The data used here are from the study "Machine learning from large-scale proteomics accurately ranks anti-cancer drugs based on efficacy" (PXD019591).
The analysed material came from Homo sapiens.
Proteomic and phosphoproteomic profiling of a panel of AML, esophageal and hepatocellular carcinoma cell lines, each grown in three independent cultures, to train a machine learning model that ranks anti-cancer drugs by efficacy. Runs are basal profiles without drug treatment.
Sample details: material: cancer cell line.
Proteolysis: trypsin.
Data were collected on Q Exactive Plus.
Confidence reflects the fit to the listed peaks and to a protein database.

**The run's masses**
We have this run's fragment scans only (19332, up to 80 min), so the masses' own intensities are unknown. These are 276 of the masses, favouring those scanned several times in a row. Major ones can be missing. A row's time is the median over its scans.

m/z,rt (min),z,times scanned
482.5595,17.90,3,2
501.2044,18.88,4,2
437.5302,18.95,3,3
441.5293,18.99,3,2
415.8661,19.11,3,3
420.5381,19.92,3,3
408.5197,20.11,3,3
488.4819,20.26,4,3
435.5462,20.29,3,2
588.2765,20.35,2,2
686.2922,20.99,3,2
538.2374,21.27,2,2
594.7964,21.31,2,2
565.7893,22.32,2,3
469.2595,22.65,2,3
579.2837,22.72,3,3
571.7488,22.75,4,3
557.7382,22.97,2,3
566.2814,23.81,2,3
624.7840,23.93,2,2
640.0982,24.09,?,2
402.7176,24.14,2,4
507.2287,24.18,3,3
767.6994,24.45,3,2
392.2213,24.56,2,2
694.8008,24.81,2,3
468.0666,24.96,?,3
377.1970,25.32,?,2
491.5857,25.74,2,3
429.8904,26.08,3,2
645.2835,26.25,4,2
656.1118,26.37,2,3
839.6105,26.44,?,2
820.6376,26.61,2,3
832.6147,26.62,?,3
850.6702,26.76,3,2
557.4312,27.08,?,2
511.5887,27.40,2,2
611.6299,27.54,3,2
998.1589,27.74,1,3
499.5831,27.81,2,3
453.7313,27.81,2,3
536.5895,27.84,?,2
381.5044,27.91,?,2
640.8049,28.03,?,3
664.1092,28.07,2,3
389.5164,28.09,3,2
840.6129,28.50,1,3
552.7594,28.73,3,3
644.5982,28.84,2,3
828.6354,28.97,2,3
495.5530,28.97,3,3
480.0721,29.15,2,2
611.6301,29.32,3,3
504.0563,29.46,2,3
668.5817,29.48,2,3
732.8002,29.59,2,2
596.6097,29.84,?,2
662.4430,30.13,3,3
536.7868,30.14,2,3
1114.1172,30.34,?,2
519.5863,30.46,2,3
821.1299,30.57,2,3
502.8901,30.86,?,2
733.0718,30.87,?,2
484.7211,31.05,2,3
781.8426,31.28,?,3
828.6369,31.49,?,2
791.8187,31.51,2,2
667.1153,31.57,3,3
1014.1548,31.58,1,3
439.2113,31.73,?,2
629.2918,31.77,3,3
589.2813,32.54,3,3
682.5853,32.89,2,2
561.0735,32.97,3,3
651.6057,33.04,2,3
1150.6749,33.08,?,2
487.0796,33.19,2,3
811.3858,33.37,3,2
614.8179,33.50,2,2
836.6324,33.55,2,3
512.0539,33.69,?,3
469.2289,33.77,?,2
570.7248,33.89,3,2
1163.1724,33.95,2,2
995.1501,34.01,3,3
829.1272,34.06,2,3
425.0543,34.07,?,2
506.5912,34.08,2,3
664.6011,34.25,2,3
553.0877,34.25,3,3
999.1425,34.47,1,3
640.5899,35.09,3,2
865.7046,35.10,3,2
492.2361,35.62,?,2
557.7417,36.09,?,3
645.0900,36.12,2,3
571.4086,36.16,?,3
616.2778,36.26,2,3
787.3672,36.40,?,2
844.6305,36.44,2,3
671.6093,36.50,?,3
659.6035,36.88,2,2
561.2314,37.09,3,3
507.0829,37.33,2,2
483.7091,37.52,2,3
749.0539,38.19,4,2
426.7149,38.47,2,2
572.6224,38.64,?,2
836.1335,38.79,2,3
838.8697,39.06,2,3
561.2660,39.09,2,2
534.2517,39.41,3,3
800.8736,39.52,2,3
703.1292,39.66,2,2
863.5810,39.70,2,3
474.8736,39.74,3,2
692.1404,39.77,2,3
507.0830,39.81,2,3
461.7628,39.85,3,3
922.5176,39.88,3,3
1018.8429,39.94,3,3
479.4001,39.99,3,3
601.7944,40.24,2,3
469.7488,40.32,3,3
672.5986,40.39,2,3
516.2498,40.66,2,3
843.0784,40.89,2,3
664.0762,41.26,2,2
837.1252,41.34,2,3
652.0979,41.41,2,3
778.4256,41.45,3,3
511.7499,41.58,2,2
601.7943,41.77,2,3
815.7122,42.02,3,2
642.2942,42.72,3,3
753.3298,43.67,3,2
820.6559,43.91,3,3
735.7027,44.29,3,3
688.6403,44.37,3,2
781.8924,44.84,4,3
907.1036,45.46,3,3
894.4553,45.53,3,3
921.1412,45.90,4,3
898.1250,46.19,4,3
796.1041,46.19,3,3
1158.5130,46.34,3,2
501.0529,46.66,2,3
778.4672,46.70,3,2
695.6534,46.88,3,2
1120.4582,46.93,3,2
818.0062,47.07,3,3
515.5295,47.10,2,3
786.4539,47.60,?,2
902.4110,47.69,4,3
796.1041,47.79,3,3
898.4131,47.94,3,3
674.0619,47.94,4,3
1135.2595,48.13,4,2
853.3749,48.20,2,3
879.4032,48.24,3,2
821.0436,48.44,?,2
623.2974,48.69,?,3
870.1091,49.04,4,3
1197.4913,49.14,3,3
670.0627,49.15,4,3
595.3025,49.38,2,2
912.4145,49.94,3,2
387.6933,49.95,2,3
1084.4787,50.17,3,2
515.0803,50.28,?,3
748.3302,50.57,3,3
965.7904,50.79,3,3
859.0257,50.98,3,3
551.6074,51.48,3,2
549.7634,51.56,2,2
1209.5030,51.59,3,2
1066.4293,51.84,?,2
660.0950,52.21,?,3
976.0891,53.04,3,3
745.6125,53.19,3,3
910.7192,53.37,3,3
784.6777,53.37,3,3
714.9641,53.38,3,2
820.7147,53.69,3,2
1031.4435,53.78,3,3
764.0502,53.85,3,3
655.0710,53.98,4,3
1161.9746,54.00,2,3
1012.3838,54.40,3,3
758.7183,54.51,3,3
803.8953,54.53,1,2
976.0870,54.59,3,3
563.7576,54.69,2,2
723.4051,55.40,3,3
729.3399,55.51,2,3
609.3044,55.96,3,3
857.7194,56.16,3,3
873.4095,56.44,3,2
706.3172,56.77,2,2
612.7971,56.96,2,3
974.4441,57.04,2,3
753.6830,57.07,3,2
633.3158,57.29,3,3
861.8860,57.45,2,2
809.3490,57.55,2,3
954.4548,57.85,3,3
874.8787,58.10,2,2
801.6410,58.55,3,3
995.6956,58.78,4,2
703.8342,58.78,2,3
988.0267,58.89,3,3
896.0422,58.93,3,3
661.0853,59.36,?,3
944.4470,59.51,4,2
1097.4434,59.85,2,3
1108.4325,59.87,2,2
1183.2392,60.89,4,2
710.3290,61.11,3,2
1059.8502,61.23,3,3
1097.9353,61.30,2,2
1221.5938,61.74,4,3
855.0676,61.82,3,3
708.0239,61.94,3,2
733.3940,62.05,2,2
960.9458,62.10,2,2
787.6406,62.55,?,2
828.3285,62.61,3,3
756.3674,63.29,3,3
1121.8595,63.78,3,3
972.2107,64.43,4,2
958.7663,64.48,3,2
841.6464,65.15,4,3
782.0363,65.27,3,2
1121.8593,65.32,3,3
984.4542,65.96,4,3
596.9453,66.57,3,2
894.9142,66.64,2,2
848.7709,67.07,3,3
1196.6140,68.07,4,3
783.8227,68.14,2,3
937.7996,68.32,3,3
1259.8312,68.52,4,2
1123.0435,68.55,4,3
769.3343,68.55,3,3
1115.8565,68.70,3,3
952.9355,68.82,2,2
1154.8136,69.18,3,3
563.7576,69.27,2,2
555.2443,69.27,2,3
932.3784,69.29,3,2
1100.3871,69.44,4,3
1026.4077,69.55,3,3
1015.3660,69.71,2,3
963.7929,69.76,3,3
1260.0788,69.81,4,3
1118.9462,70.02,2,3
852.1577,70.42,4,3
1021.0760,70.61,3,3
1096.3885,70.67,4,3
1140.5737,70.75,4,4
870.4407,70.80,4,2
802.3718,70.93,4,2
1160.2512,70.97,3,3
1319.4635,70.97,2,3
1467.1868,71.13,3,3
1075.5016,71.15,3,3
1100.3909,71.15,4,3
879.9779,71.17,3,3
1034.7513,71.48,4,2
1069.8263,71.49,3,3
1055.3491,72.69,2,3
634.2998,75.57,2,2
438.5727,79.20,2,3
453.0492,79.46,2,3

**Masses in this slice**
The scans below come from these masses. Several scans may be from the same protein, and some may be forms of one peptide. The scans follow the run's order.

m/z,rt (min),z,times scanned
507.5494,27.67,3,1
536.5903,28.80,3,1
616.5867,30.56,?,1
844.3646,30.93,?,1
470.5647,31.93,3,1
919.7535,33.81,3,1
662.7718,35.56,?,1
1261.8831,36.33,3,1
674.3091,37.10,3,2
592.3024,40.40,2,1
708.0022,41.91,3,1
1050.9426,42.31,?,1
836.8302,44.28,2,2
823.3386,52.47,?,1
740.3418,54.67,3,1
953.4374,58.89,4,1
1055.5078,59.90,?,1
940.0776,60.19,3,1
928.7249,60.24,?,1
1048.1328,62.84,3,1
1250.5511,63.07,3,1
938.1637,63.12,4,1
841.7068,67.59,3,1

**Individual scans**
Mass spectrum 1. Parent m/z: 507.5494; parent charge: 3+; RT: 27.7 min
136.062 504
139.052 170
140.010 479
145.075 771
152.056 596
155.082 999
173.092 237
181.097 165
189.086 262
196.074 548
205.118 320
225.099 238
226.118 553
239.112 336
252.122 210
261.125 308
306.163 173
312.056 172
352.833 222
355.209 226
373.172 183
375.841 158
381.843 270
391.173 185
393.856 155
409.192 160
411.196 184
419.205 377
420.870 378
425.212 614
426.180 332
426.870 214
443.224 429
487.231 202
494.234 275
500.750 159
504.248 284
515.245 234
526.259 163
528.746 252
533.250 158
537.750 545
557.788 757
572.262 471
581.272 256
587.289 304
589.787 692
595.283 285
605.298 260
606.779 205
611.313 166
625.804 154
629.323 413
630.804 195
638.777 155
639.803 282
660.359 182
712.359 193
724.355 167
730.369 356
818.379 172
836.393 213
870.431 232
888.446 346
Potential peptides:
1) GSS[+79.9663]PSHSATSVHTSV (confidence 0.75)
2) GSSPSHS[+79.9663]ATSVHTSV (confidence 0.15)
The doubt is over which residue is modified.
Source protein: Phosphatidylinositol-3-phosphate phosphatase MTMR1 (MTMR1, Q13613)
Fragment matches (top candidate):
136.062 504 unknown
139.052 170 unknown
140.010 479 unknown
145.075 771 unknown
152.056 596 unknown
155.082 999 unknown
173.092 237 unknown
181.097 165 unknown
189.086 262 unknown
196.074 548 unknown
205.118 320 y2
225.099 238 unknown
226.118 553 unknown
239.112 336 unknown
252.122 210 unknown
261.125 308 unknown
306.163 173 y3
312.056 172 b3
352.833 222 unknown
355.209 226 unknown
373.172 183 unknown
375.841 158 unknown
381.843 270 unknown
391.173 185 unknown
393.856 155 unknown
409.192 160 unknown
411.196 184 unknown
419.205 377 unknown
420.870 378 unknown
425.212 614 y4-H2O
426.180 332 unknown
426.870 214 unknown
443.224 429 y4
487.231 202 unknown
494.234 275 unknown
500.750 159 unknown
504.248 284 y10-H2O^2
515.245 234 unknown
526.259 163 unknown
528.746 252 unknown
533.250 158 unknown
537.750 545 unknown
557.788 757 unknown
572.262 471 unknown
581.272 256 unknown
587.289 304 unknown
589.787 692 unknown
595.283 285 unknown
605.298 260 y12^2
606.779 205 unknown
611.313 166 y6-H2O
625.804 154 unknown
629.323 413 y6
630.804 195 unknown
638.777 155 unknown
639.803 282 y13-H3PO4^2
660.359 182 unknown
712.359 193 y7-H2O
724.355 167 unknown
730.369 356 y7
818.379 172 unknown
836.393 213 unknown
870.431 232 y9-H2O
888.446 346 y9

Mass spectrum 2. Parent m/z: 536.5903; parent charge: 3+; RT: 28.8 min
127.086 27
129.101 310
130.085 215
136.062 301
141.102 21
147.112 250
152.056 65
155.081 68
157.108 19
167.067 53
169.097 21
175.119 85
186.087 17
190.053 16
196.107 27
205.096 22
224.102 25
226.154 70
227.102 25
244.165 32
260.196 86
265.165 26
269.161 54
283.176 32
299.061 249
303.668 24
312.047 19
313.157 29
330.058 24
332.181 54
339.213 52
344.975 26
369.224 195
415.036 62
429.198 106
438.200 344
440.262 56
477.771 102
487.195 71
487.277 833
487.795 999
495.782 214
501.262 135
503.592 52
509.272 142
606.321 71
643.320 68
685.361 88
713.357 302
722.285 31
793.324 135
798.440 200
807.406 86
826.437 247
Potential peptides:
1) GPKPEPPGSGS[+79.9663]PAPPR (confidence 0.90)
2) GPKPEPPGS[+79.9663]GSPAPPR (confidence 0.05)
The doubt is over which residue is modified.
Source protein: G patch domain-containing protein 8 (GPATCH8, Q9UKJ3)
Fragment matches (top candidate):
127.086 27 a2
129.101 310 unknown
130.085 215 unknown
136.062 301 unknown
141.102 21 unknown
147.112 250 unknown
152.056 65 unknown
155.081 68 b2
157.108 19 y1-H2O
167.067 53 unknown
169.097 21 unknown
175.119 85 y1
186.087 17 unknown
190.053 16 unknown
196.107 27 unknown
205.096 22 unknown
224.102 25 unknown
226.154 70 unknown
227.102 25 unknown
244.165 32 unknown
260.196 86 unknown
265.165 26 b3-H2O
269.161 54 y5^2
283.176 32 b3
299.061 249 unknown
303.668 24 b6^2
312.047 19 unknown
313.157 29 unknown
330.058 24 unknown
332.181 54 y7-H3PO4^2
339.213 52 unknown
344.975 26 unknown
369.224 195 y3
415.036 62 unknown
429.198 106 unknown
438.200 344 unknown
440.262 56 y4
477.771 102 unknown
487.195 71 unknown
487.277 833 unknown
487.795 999 unknown
495.782 214 unknown
501.262 135 y11-H3PO4^2
503.592 52 unknown
509.272 142 b5
606.321 71 b6
643.320 68 unknown
685.361 88 b7-H2O
713.357 302 unknown
722.285 31 unknown
793.324 135 unknown
798.440 200 unknown
807.406 86 y9-H3PO4
826.437 247 unknown

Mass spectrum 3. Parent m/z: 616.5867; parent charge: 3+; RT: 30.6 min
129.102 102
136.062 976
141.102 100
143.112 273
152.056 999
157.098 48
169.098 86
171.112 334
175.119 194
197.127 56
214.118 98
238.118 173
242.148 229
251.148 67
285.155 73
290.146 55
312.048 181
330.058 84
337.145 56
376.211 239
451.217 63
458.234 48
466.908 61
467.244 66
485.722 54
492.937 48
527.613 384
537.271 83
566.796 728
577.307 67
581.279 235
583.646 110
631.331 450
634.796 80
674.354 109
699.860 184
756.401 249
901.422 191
Potential peptides:
1) VAAAAGSGPS[+79.9663]PPGS[+79.9663]PGHDR (confidence 0.70)
2) VAAAAGS[+79.9663]GPSPPGS[+79.9663]PGHDR (confidence 0.15)
The doubt is over which residue is modified.
Source protein: Phosphatidylinositol 4-kinase type 2-alpha (PI4K2A, Q9BTU6)
Fragment matches (top candidate):
129.102 102 unknown
136.062 976 unknown
141.102 100 unknown
143.112 273 unknown
152.056 999 unknown
157.098 48 unknown
169.098 86 unknown
171.112 334 b2
175.119 194 y1
197.127 56 unknown
214.118 98 unknown
238.118 173 unknown
242.148 229 b3
251.148 67 unknown
285.155 73 unknown
290.146 55 y2
312.048 181 unknown
330.058 84 unknown
337.145 56 unknown
376.211 239 unknown
451.217 63 y9-H3PO4^2
458.234 48 unknown
466.908 61 unknown
467.244 66 unknown
485.722 54 unknown
492.937 48 unknown
527.613 384 unknown
537.271 83 unknown
566.796 728 unknown
577.307 67 unknown
581.279 235 y5
583.646 110 unknown
631.331 450 unknown
634.796 80 unknown
674.354 109 unknown
699.860 184 unknown
756.401 249 unknown
901.422 191 y9-H3PO4

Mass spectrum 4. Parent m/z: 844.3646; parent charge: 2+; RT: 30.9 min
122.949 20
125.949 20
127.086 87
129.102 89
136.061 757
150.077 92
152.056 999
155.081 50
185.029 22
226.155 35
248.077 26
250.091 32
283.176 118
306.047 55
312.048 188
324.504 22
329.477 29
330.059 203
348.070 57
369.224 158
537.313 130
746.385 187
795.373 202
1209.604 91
Relative to scan 2, this peptide measures about 79.97 Da heavier. Shared peaks include scan 2's b2, b3 and y3.
Potential peptides:
1) GPKPEPPGS[+79.9663]GS[+79.9663]PAPPR (confidence 0.90)
Source protein: G patch domain-containing protein 8 (GPATCH8, Q9UKJ3)
Fragment matches:
122.949 20 unknown
125.949 20 unknown
127.086 87 a2
129.102 89 unknown
136.061 757 unknown
150.077 92 unknown
152.056 999 unknown
155.081 50 b2
185.029 22 unknown
226.155 35 unknown
248.077 26 unknown
250.091 32 unknown
283.176 118 b3
306.047 55 unknown
312.048 188 unknown
324.504 22 unknown
329.477 29 unknown
330.059 203 unknown
348.070 57 unknown
369.224 158 y3
537.313 130 y5
746.385 187 unknown
795.373 202 p-H3PO4^2
1209.604 91 unknown

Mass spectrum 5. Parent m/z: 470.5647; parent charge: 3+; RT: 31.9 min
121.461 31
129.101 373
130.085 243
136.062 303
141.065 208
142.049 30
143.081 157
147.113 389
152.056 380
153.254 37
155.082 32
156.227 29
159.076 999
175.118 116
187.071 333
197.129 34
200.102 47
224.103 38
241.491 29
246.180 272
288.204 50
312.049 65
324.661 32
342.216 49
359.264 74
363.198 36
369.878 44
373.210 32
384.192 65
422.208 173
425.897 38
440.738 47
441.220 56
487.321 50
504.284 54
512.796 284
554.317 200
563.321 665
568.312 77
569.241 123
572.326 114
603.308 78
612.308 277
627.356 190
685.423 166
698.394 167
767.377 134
Potential peptides:
1) DATNRS[+79.9663]PTQIVK (confidence 0.95)
Source protein: Rho GTPase-activating protein 32 (ARHGAP32, A7KAX9)
Fragment matches:
121.461 31 unknown
129.101 373 y1-H2O
130.085 243 y1-NH3
136.062 303 unknown
141.065 208 unknown
142.049 30 unknown
143.081 157 unknown
147.113 389 y1
152.056 380 unknown
153.254 37 unknown
155.082 32 unknown
156.227 29 unknown
159.076 999 a2
175.118 116 unknown
187.071 333 b2
197.129 34 unknown
200.102 47 unknown
224.103 38 unknown
241.491 29 unknown
246.180 272 y2
288.204 50 unknown
312.049 65 unknown
324.661 32 unknown
342.216 49 unknown
359.264 74 y3
363.198 36 unknown
369.878 44 unknown
373.210 32 unknown
384.192 65 unknown
422.208 173 unknown
425.897 38 unknown
440.738 47 unknown
441.220 56 unknown
487.321 50 y4
504.284 54 unknown
512.796 284 y9-H3PO4^2
554.317 200 unknown
563.321 665 y10-H3PO4^2
568.312 77 unknown
569.241 123 unknown
572.326 114 unknown
603.308 78 y10-H2O^2
612.308 277 y10^2
627.356 190 unknown
685.423 166 y6
698.394 167 unknown
767.377 134 unknown

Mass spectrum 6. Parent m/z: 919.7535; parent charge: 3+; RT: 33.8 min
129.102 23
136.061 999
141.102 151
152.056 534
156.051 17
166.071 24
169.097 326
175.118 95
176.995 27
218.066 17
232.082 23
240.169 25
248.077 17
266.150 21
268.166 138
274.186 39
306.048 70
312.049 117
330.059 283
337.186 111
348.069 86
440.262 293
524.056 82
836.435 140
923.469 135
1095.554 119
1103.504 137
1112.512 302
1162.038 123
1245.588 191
Potential peptides:
1) PAPAVGEAEDKENQQATSGPNQPS[+79.9663]VR (confidence 0.90)
Source protein: Y-box-binding protein 3 (YBX3, P16989)
Fragment matches:
129.102 23 unknown
136.061 999 unknown
141.102 151 a2
152.056 534 unknown
156.051 17 unknown
166.071 24 unknown
169.097 326 b2
175.118 95 y1
176.995 27 unknown
218.066 17 unknown
232.082 23 unknown
240.169 25 unknown
248.077 17 unknown
266.150 21 b3
268.166 138 internal PAV
274.186 39 y2
306.048 70 unknown
312.049 117 unknown
330.059 283 unknown
337.186 111 b4
348.069 86 unknown
440.262 293 y4-H3PO4
524.056 82 unknown
836.435 140 y8-H3PO4
923.469 135 y9-H3PO4
1095.554 119 y11-H3PO4
1103.504 137 unknown
1112.512 302 y21-H3PO4^2
1162.038 123 y22-H3PO4^2
1245.588 191 unknown

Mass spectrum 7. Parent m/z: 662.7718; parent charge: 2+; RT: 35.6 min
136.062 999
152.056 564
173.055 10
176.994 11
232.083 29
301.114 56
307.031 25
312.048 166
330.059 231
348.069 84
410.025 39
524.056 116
Potential peptides:
1) DGQRLS[+79.9663]T[+79.9663]LM[+15.9949]K (confidence 0.60)
Source protein: Pseudouridylate synthase TRUB1 (TRUB1, Q8WWH5), if the peptide is right
Fragment matches:
136.062 999 unknown
152.056 564 unknown
173.055 10 b2
176.994 11 unknown
232.083 29 unknown
301.114 56 b3
307.031 25 unknown
312.048 166 unknown
330.059 231 unknown
348.069 84 unknown
410.025 39 unknown
524.056 116 unknown

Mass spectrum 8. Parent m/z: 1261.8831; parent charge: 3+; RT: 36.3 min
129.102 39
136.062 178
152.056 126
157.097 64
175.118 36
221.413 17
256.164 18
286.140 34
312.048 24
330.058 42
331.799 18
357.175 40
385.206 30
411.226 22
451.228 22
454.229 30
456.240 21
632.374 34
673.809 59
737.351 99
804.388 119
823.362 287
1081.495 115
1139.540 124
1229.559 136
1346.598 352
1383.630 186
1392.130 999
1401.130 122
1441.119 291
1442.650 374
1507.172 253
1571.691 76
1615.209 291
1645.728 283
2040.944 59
Potential peptides:
1) VGVEASEETPQTSSSSARPGT[+79.9663]PSDHQSQEASQFER (confidence 0.35)
2) VGVEASEETPQTSS[+79.9663]SSARPGTPSDHQSQEASQFER (confidence 0.10)
3) VGVEASEET[+79.9663]PQTSSSSARPGTPSDHQSQEASQFER (confidence 0.10)
4) VGVEASEETPQTSSSS[+79.9663]ARPGTPSDHQSQEASQFER (confidence 0.10)
The doubt is over which residue is modified.
Source protein: GRB10-interacting GYF protein 2 (GIGYF2, Q6Y7W6), if the peptide is right
Fragment matches (top candidate):
129.102 39 a2
136.062 178 unknown
152.056 126 unknown
157.097 64 b2
175.118 36 y1
221.413 17 unknown
256.164 18 b3
286.140 34 internal GVE
312.048 24 unknown
330.058 42 unknown
331.799 18 unknown
357.175 40 internal GVEA
385.206 30 b4
411.226 22 unknown
451.228 22 y3
454.229 30 unknown
456.240 21 b5
632.374 34 unknown
673.809 59 y11^2
737.351 99 y6
804.388 119 unknown
823.362 287 y14^2
1081.495 115 y9
1139.540 124 unknown
1229.559 136 y23-H3PO4^2
1346.598 352 y11
1383.630 186 unknown
1392.130 999 unknown
1401.130 122 unknown
1441.119 291 unknown
1442.650 374 unknown
1507.172 253 unknown
1571.691 76 unknown
1615.209 291 unknown
1645.728 283 y14
2040.944 59 b21-H3PO4

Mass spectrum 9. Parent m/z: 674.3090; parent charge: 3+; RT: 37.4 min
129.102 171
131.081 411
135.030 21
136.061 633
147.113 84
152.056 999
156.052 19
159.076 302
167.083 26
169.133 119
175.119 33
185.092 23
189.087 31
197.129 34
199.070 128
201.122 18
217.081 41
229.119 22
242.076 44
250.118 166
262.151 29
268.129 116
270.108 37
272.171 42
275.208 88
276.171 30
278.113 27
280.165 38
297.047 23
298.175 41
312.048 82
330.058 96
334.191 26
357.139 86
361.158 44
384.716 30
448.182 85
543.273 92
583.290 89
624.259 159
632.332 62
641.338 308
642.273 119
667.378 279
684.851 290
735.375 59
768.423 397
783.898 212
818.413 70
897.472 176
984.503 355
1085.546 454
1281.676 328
Potential peptides:
1) SAES[+79.9663]PTSPVTSETGSTFKK (confidence 0.99)
Source protein: A-kinase anchor protein 12 (AKAP12, Q02952)
Fragment matches:
129.102 171 y1-H2O
131.081 411 a2
135.030 21 unknown
136.061 633 unknown
147.113 84 y1
152.056 999 unknown
156.052 19 unknown
159.076 302 b2
167.083 26 unknown
169.133 119 internal PV-CO
175.119 33 unknown
185.092 23 internal SP
189.087 31 internal TS
197.129 34 internal PV
199.070 128 internal SE-H2O
201.122 18 internal VT
217.081 41 internal SE
229.119 22 unknown
242.076 44 unknown
250.118 166 unknown
262.151 29 unknown
268.129 116 unknown
270.108 37 b3-H2O
272.171 42 unknown
275.208 88 y2
276.171 30 internal FK
278.113 27 unknown
280.165 38 internal PVT-H2O
297.047 23 internal ES[+79.9663]
298.175 41 internal PVT
312.048 82 unknown
330.058 96 unknown
334.191 26 y6^2
357.139 86 b4-H3PO4
361.158 44 unknown
384.716 30 y7^2
448.182 85 unknown
543.273 92 y10^2
583.290 89 unknown
624.259 159 unknown
632.332 62 y12-H2O^2
641.338 308 y12^2
642.273 119 b7-H3PO4
667.378 279 y6
684.851 290 y13^2
735.375 59 y14^2
768.423 397 y7
783.898 212 y15^2
818.413 70 y16-H3PO4^2
897.472 176 y8
984.503 355 y9
1085.546 454 y10
1281.676 328 y12

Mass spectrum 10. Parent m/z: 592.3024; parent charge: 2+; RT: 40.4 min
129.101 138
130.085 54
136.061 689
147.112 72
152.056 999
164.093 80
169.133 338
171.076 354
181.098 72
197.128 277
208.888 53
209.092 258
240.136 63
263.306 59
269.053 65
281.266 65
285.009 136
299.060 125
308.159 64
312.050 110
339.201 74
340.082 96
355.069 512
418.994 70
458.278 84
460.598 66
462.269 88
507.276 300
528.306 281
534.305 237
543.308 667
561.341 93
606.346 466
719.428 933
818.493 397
Potential peptides:
1) S[+79.9663]TPVIVSATTK (confidence 0.60)
2) ST[+79.9663]PVIVSATTK (confidence 0.40)
The doubt is over which residue is modified.
Source protein: A-kinase anchor protein 12 (AKAP12, Q02952)
Fragment matches (top candidate):
129.101 138 y1-H2O
130.085 54 y1-NH3
136.061 689 unknown
147.112 72 y1
152.056 999 unknown
164.093 80 unknown
169.133 338 internal PV-CO
171.076 354 b2-H3PO4
181.098 72 unknown
197.128 277 internal PV
208.888 53 unknown
209.092 258 unknown
240.136 63 unknown
263.306 59 unknown
269.053 65 b2
281.266 65 unknown
285.009 136 unknown
299.060 125 unknown
308.159 64 unknown
312.050 110 unknown
339.201 74 unknown
340.082 96 unknown
355.069 512 unknown
418.994 70 unknown
458.278 84 y9^2
460.598 66 unknown
462.269 88 unknown
507.276 300 y5
528.306 281 unknown
534.305 237 unknown
543.308 667 p-H3PO4^2
561.341 93 unknown
606.346 466 y6
719.428 933 y7
818.493 397 y8

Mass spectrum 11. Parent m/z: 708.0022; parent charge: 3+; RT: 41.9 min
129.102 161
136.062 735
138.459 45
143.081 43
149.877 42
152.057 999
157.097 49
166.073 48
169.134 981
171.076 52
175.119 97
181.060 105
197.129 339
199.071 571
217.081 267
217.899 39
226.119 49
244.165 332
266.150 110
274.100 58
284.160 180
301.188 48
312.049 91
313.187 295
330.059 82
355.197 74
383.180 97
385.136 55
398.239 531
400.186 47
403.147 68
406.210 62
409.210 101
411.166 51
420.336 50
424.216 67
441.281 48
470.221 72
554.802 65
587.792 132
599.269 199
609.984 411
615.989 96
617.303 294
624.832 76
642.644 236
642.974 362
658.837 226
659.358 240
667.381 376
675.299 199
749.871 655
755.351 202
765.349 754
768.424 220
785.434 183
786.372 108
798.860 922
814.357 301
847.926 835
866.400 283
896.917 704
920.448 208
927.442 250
Potential peptides:
1) ESLPVSGEESQLTPEKS[+79.9663]PK (confidence 0.99)
Source protein: A-kinase anchor protein 11 (AKAP11, Q9UKA4)
Fragment matches:
129.102 161 y1-H2O
136.062 735 unknown
138.459 45 unknown
143.081 43 unknown
149.877 42 unknown
152.057 999 unknown
157.097 49 y3-H3PO4^2
166.073 48 unknown
169.134 981 internal PV-CO
171.076 52 unknown
175.119 97 unknown
181.060 105 unknown
197.129 339 internal PV
199.071 571 b2-H2O
217.081 267 b2
217.899 39 unknown
226.119 49 unknown
244.165 332 y2
266.150 110 internal PVS-H2O
274.100 58 internal SGE
284.160 180 internal PVS
301.188 48 unknown
312.049 91 unknown
313.187 295 y3-H3PO4
330.059 82 unknown
355.197 74 internal PEK
383.180 97 y6^2
385.136 55 unknown
398.239 531 unknown
400.186 47 unknown
403.147 68 internal SGEE
406.210 62 unknown
409.210 101 b4-H2O
411.166 51 y3
420.336 50 unknown
424.216 67 unknown
441.281 48 y4-H3PO4
470.221 72 internal PVSGE
554.802 65 unknown
587.792 132 unknown
599.269 199 internal PVSGEE
609.984 411 unknown
615.989 96 unknown
617.303 294 unknown
624.832 76 unknown
642.644 236 unknown
642.974 362 unknown
658.837 226 unknown
659.358 240 unknown
667.381 376 y6-H3PO4
675.299 199 unknown
749.871 655 y14-H3PO4^2
755.351 202 y13^2
765.349 754 y6
768.424 220 y7-H3PO4
785.434 183 unknown
786.372 108 unknown
798.860 922 y14^2
814.357 301 unknown
847.926 835 unknown
866.400 283 y7
896.917 704 y16^2
920.448 208 unknown
927.442 250 unknown

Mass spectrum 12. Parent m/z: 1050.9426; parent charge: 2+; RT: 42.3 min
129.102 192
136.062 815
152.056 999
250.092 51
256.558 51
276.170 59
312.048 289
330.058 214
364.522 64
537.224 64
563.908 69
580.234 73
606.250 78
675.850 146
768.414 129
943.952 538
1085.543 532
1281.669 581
Potential peptides:
1) SAES[+79.9663]PTS[+79.9663]PVTSETGSTFKK (confidence 0.35)
2) S[+79.9663]AESPTS[+79.9663]PVTSETGSTFKK (confidence 0.20)
The doubt is over which residue is modified.
Source protein: A-kinase anchor protein 12 (AKAP12, Q02952), if the peptide is right
Fragment matches (top candidate):
129.102 192 y1-H2O
136.062 815 unknown
152.056 999 unknown
250.092 51 unknown
256.558 51 unknown
276.170 59 unknown
312.048 289 unknown
330.058 214 unknown
364.522 64 unknown
537.224 64 unknown
563.908 69 unknown
580.234 73 unknown
606.250 78 unknown
675.850 146 y13-H3PO4^2
768.414 129 y7
943.952 538 unknown
1085.543 532 y10
1281.669 581 y12

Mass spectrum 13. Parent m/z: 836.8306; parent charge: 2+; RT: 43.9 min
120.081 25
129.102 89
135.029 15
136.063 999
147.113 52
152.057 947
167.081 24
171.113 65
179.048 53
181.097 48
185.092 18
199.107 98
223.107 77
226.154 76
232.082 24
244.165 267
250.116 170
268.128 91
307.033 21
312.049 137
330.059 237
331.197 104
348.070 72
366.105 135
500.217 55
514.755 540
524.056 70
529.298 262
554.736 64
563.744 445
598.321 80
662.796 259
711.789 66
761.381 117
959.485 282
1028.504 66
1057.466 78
Potential peptides:
1) YSPTS[+79.9663]PTYS[+79.9663]PTSPK (confidence 0.85)
2) YSPT[+79.9663]SPTYS[+79.9663]PTSPK (confidence 0.10)
The doubt is over which residue is modified.
Source protein: DNA-directed RNA polymerase II subunit RPB1 (POLR2A, P24928)
Fragment matches (top candidate):
120.081 25 unknown
129.102 89 y1-H2O
135.029 15 unknown
136.063 999 unknown
147.113 52 y1
152.057 947 unknown
167.081 24 unknown
171.113 65 unknown
179.048 53 unknown
181.097 48 unknown
185.092 18 unknown
199.107 98 unknown
223.107 77 a2
226.154 76 y2-H2O
232.082 24 unknown
244.165 267 y2
250.116 170 unknown
268.128 91 unknown
307.033 21 unknown
312.049 137 unknown
330.059 237 unknown
331.197 104 y3
348.070 72 unknown
366.105 135 internal PTS[+79.9663]
500.217 55 unknown
514.755 540 unknown
524.056 70 unknown
529.298 262 y5
554.736 64 unknown
563.744 445 y10-H3PO4^2
598.321 80 y6-H3PO4
662.796 259 y12-H3PO4^2
711.789 66 y12^2
761.381 117 y7-H3PO4
959.485 282 y9-H3PO4
1028.504 66 unknown
1057.466 78 y9

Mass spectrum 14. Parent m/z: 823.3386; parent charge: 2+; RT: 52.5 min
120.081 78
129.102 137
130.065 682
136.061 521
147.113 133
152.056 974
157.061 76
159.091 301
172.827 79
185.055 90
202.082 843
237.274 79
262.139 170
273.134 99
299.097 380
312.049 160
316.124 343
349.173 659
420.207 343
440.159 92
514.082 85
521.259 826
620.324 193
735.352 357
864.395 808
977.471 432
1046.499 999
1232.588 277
Potential peptides:
1) SNNWS[+79.9663]LEDVTASDK (confidence 0.99)
Source protein: Maternal embryonic leucine zipper kinase (MELK, Q14680)
Fragment matches:
120.081 78 unknown
129.102 137 y1-H2O
130.065 682 unknown
136.061 521 unknown
147.113 133 y1
152.056 974 unknown
157.061 76 unknown
159.091 301 imm(W)
172.827 79 unknown
185.055 90 b2-NH3
202.082 843 b2
237.274 79 unknown
262.139 170 y2
273.134 99 unknown
299.097 380 b3-NH3
312.049 160 unknown
316.124 343 b3
349.173 659 y3
420.207 343 y4
440.159 92 unknown
514.082 85 unknown
521.259 826 y5
620.324 193 y6
735.352 357 y7
864.395 808 y8
977.471 432 y9
1046.499 999 y10-H3PO4
1232.588 277 y11-H3PO4

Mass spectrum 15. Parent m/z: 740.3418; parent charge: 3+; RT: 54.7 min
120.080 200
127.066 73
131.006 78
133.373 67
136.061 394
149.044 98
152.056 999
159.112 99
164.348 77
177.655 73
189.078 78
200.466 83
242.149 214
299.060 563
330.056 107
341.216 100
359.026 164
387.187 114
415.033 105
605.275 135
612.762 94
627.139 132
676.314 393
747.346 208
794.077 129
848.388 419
Potential peptides:
1) IQVQSSEAS[+79.9663]FTLTAAAEEEK (confidence 0.30)
2) IQVQSSEASFT[+79.9663]LTAAAEEEK (confidence 0.20)
3) IQVQS[+79.9663]SEASFTLTAAAEEEK (confidence 0.20)
4) IQVQSS[+79.9663]EASFTLTAAAEEEK (confidence 0.20)
The doubt is over which residue is modified.
Source protein: A-kinase anchor protein 12 (AKAP12, Q02952)
Fragment matches (top candidate):
120.080 200 imm(F)
127.066 73 unknown
131.006 78 unknown
133.373 67 unknown
136.061 394 unknown
149.044 98 unknown
152.056 999 unknown
159.112 99 unknown
164.348 77 unknown
177.655 73 unknown
189.078 78 unknown
200.466 83 unknown
242.149 214 b2
299.060 563 unknown
330.056 107 unknown
341.216 100 b3
359.026 164 unknown
387.187 114 y3-H2O
415.033 105 unknown
605.275 135 y5
612.762 94 unknown
627.139 132 unknown
676.314 393 y6
747.346 208 y7
794.077 129 unknown
848.388 419 y8

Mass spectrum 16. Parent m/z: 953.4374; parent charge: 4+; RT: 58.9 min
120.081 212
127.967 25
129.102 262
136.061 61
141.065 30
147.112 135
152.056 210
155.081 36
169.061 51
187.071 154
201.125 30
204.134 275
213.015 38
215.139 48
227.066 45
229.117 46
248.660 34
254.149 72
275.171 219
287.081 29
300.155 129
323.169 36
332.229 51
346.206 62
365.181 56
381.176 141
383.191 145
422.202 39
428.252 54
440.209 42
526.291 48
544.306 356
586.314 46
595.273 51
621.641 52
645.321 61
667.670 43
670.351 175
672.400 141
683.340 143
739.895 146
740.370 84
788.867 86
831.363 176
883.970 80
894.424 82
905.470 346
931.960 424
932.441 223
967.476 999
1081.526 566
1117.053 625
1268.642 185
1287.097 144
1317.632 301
Potential peptides:
1) KEGITGPPADSSKPIGPDDAIDALSSDFTC[+57.0215]GS[+79.9663]PTAAGK (confidence 0.85)
Source protein: Calpastatin (CAST, P20810)
Fragment matches:
120.081 212 imm(F)
127.967 25 unknown
129.102 262 y1-H2O
136.061 61 unknown
141.065 30 unknown
147.112 135 y1
152.056 210 unknown
155.081 36 internal GP
169.061 51 internal EG-H2O
187.071 154 internal EG
201.125 30 unknown
204.134 275 y2
213.015 38 unknown
215.139 48 internal IT
227.066 45 unknown
229.117 46 internal ID
248.660 34 unknown
254.149 72 unknown
275.171 219 y3
287.081 29 unknown
300.155 129 internal EGI
323.169 36 internal GPPA
332.229 51 unknown
346.206 62 y4
365.181 56 unknown
381.176 141 internal PPAD
383.191 145 internal IGPD
422.202 39 unknown
428.252 54 b4
440.209 42 unknown
526.291 48 y6-H2O
544.306 356 y6
586.314 46 b6
595.273 51 internal PIGPDD
621.641 52 b19^3
645.321 61 b20^3
667.670 43 unknown
670.351 175 y8-H3PO4
672.400 141 unknown
683.340 143 unknown
739.895 146 b15^2
740.370 84 unknown
788.867 86 unknown
831.363 176 unknown
883.970 80 unknown
894.424 82 unknown
905.470 346 unknown
931.960 424 b19^2
932.441 223 unknown
967.476 999 b20^2
1081.526 566 b22^2
1117.053 625 b23^2
1268.642 185 b13
1287.097 144 y26-H3PO4^2
1317.632 301 unknown

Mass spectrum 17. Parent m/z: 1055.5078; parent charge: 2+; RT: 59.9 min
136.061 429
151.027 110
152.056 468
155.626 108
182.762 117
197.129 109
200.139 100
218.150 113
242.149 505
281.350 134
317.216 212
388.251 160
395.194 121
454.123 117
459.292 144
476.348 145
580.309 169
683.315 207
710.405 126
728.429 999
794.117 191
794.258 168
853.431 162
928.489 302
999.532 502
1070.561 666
Potential peptides:
1) GAILSEEELAAMS[+79.9663]PTAAAVAK (confidence 0.90)
Source protein: Nucleoprotein TPR (TPR, P12270)
Fragment matches:
136.061 429 unknown
151.027 110 unknown
152.056 468 unknown
155.626 108 unknown
182.762 117 unknown
197.129 109 unknown
200.139 100 y2-H2O
218.150 113 y2
242.149 505 b3
281.350 134 unknown
317.216 212 y3
388.251 160 y4
395.194 121 unknown
454.123 117 unknown
459.292 144 y5
476.348 145 unknown
580.309 169 unknown
683.315 207 unknown
710.405 126 unknown
728.429 999 y8
794.117 191 unknown
794.258 168 unknown
853.431 162 unknown
928.489 302 y10-H3PO4
999.532 502 y11-H3PO4
1070.561 666 y12-H3PO4

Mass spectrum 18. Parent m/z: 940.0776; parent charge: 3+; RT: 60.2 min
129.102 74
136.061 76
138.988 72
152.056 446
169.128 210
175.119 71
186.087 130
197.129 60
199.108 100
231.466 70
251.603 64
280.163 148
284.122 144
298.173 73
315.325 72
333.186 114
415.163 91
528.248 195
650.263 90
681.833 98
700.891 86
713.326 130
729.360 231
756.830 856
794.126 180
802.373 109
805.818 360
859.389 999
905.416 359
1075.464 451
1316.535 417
Potential peptides:
1) GQPTPGEMLPSLPVGS[+79.9663]DSEGPENEGTR (confidence 0.85)
Source protein: RBBP8 N-terminal-like protein (RBBP8NL, Q8NC74)
Fragment matches:
129.102 74 unknown
136.061 76 unknown
138.988 72 unknown
152.056 446 unknown
169.128 210 unknown
175.119 71 y1
186.087 130 b2
197.129 60 internal PV
199.108 100 internal PT
231.466 70 unknown
251.603 64 unknown
280.163 148 unknown
284.122 144 internal PGE
298.173 73 unknown
315.325 72 unknown
333.186 114 y3
415.163 91 internal PGEM
528.248 195 internal PGEML
650.263 90 unknown
681.833 98 unknown
700.891 86 unknown
713.326 130 unknown
729.360 231 unknown
756.830 856 y15-H3PO4^2
794.126 180 unknown
802.373 109 y7
805.818 360 y15^2
859.389 999 y8
905.416 359 y18-H3PO4^2
1075.464 451 y10
1316.535 417 y13-H3PO4

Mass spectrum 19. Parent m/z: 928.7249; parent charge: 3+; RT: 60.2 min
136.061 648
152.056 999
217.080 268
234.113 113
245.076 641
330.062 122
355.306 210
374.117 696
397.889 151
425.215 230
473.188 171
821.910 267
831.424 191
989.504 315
Potential peptides: not identified

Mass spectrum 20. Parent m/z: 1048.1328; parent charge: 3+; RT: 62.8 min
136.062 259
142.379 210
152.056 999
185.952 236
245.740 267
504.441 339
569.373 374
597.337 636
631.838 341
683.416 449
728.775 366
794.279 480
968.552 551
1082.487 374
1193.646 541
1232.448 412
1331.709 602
Potential peptides:
1) [-17.0265]-QPPGTQQSHSS[+79.9663]PGEITSS[+79.9663]PQGLDNPALLR (confidence 0.25)
2) [-17.0265]-QPPGTQQSHS[+79.9663]SPGEITSS[+79.9663]PQGLDNPALLR (confidence 0.05)
3) [-17.0265]-QPPGTQQS[+79.9663]HSSPGEITSS[+79.9663]PQGLDNPALLR (confidence 0.05)
The doubt is over which residue is modified.
Source protein: Protein DDI1 homolog 2 (DDI2, Q5TDH0), if the peptide is right
Fragment matches (top candidate):
136.062 259 unknown
142.379 210 unknown
152.056 999 unknown
185.952 236 unknown
245.740 267 unknown
504.441 339 unknown
569.373 374 y5
597.337 636 y11^2
631.838 341 y12-H3PO4^2
683.416 449 y6
728.775 366 unknown
794.279 480 unknown
968.552 551 y9
1082.487 374 unknown
1193.646 541 y11
1232.448 412 unknown
1331.709 602 unknown

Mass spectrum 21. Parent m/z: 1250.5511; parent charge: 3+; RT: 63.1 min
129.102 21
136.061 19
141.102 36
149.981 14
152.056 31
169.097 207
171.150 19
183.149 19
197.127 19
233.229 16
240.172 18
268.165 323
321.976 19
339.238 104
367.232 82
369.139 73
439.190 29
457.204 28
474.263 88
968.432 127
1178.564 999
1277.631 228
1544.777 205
Potential peptides:
1) QEQAPVEDAGPTGANEDDS[+79.9663]DVPAVVPLSEYDAVER (confidence 0.40)
2) QEQAPVEDAGPT[+79.9663]GANEDDSDVPAVVPLSEYDAVER (confidence 0.20)
The doubt is over which residue is modified.
Source protein: A-kinase anchor protein 12 (AKAP12, Q02952), if the peptide is right
Fragment matches (top candidate):
129.102 21 unknown
136.061 19 unknown
141.102 36 internal AP-CO
149.981 14 unknown
152.056 31 unknown
169.097 207 internal AP
171.150 19 unknown
183.149 19 unknown
197.127 19 internal PV
233.229 16 unknown
240.172 18 unknown
268.165 323 internal APV
321.976 19 unknown
339.238 104 unknown
367.232 82 internal VPAV
369.139 73 b3-NH3
439.190 29 b4-H2O
457.204 28 b4
474.263 88 y4
968.432 127 b9
1178.564 999 y10
1277.631 228 y11
1544.777 205 y14

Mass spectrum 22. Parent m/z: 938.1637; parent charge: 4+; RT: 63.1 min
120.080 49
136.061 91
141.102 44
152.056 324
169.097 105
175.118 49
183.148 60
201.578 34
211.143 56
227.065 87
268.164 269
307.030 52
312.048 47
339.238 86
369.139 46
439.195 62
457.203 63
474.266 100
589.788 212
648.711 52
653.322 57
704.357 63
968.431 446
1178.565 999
Potential peptides:
1) QEQAPVEDAGPTGANEDDS[+79.9663]DVPAVVPLSEYDAVER (confidence 0.35)
2) QEQAPVEDAGPT[+79.9663]GANEDDSDVPAVVPLSEYDAVER (confidence 0.25)
The doubt is over which residue is modified.
Source protein: A-kinase anchor protein 12 (AKAP12, Q02952), if the peptide is right
Fragment matches (top candidate):
120.080 49 unknown
136.061 91 unknown
141.102 44 internal AP-CO
152.056 324 unknown
169.097 105 internal AP
175.118 49 y1
183.148 60 internal PL-CO
201.578 34 unknown
211.143 56 internal PL
227.065 87 unknown
268.164 269 internal APV
307.030 52 unknown
312.048 47 unknown
339.238 86 unknown
369.139 46 b3-NH3
439.195 62 b4-H2O
457.203 63 b4
474.266 100 y4
589.788 212 y10^2
648.711 52 unknown
653.322 57 b6
704.357 63 unknown
968.431 446 b9
1178.565 999 y10

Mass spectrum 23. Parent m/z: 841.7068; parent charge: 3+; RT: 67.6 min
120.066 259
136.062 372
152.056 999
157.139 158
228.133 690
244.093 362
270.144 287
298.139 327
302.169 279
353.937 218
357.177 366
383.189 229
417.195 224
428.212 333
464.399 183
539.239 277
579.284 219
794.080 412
Potential peptides:
1) LNEAQPSTIATSMRDS[+79.9663]LIDS[+79.9663]LT (confidence 0.05)
2) LNEAQPSTIATS[+79.9663]MRDS[+79.9663]LIDSLT (confidence 0.05)
3) LNEAQPSTIATS[+79.9663]MRDSLIDS[+79.9663]LT (confidence 0.05)
4) LNEAQPS[+79.9663]TIATSMRDS[+79.9663]LIDSLT (confidence 0.05)
The doubt is over which residue is modified.
Source protein: Eukaryotic translation initiation factor 6 (EIF6, P56537), if the peptide is right
Fragment matches (top candidate):
120.066 259 y1
136.062 372 unknown
152.056 999 unknown
157.139 158 unknown
228.133 690 b2
244.093 362 unknown
270.144 287 unknown
298.139 327 unknown
302.169 279 y3-H3PO4
353.937 218 unknown
357.177 366 b3
383.189 229 unknown
417.195 224 y4-H3PO4
428.212 333 b4
464.399 183 unknown
539.239 277 b5-NH3
579.284 219 unknown
794.080 412 unknown

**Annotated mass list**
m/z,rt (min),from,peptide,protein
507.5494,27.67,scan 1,GSS[+79.9663]PSHSATSVHTSV (site uncertain),MTMR1
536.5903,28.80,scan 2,GPKPEPPGSGS[+79.9663]PAPPR (site uncertain),GPATCH8
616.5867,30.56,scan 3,VAAAAGSGPS[+79.9663]PPGS[+79.9663]PGHDR (site uncertain),PI4K2A
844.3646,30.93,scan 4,GPKPEPPGS[+79.9663]GS[+79.9663]PAPPR,GPATCH8
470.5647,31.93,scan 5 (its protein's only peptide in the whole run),DATNRS[+79.9663]PTQIVK,ARHGAP32 (rests on one peptide)
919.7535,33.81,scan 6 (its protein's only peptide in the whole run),PAPAVGEAEDKENQQATSGPNQPS[+79.9663]VR,YBX3 (rests on one peptide)
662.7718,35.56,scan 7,DGQRLS[+79.9663]T[+79.9663]LM[+15.9949]K (uncertain),"TRUB1, if the peptide is right"
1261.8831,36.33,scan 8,VGVEASEETPQTSSSSARPGT[+79.9663]PSDHQSQEASQFER (only a guess),"GIGYF2, if the peptide is right"
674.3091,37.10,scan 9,SAES[+79.9663]PTSPVTSETGSTFKK,AKAP12
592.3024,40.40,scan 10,S[+79.9663]TPVIVSATTK (site uncertain),AKAP12
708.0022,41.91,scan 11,ESLPVSGEESQLTPEKS[+79.9663]PK,AKAP11
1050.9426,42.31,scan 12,SAES[+79.9663]PTS[+79.9663]PVTSETGSTFKK (only a guess),"AKAP12, if the peptide is right"
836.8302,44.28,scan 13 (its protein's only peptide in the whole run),YSPTS[+79.9663]PTYS[+79.9663]PTSPK (site uncertain),POLR2A (rests on one peptide)
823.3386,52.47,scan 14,SNNWS[+79.9663]LEDVTASDK,MELK
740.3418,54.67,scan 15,IQVQSSEAS[+79.9663]FTLTAAAEEEK (site uncertain),AKAP12
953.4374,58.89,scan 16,KEGITGPPADSSKPIGPDDAIDALSSDFTC[+57.0215]GS[+79.9663]PTAAGK,CAST
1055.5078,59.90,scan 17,GAILSEEELAAMS[+79.9663]PTAAAVAK,TPR
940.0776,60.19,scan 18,GQPTPGEMLPSLPVGS[+79.9663]DSEGPENEGTR,RBBP8NL
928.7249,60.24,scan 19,unknown,-
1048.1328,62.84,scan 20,[-17.0265]-QPPGTQQSHSS[+79.9663]PGEITSS[+79.9663]PQGLDNPALLR (only a guess),"DDI2, if the peptide is right"
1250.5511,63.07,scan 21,QEQAPVEDAGPTGANEDDS[+79.9663]DVPAVVPLSEYDAVER (only a guess),"AKAP12, if the peptide is right"
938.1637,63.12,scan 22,QEQAPVEDAGPTGANEDDS[+79.9663]DVPAVVPLSEYDAVER (only a guess),"AKAP12, if the peptide is right"
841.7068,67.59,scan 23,LNEAQPSTIATSMRDS[+79.9663]LIDS[+79.9663]LT (only a guess),"EIF6, if the peptide is right"

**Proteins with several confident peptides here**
- Scans 9, 10 and 15: 3 peptides of A-kinase anchor protein 12 (AKAP12, Q02952). These scans cover residues 280-298, 1410-1429 and 1483-1493 of its 1782 residues. Scans 12, 21 and 22 may belong here too.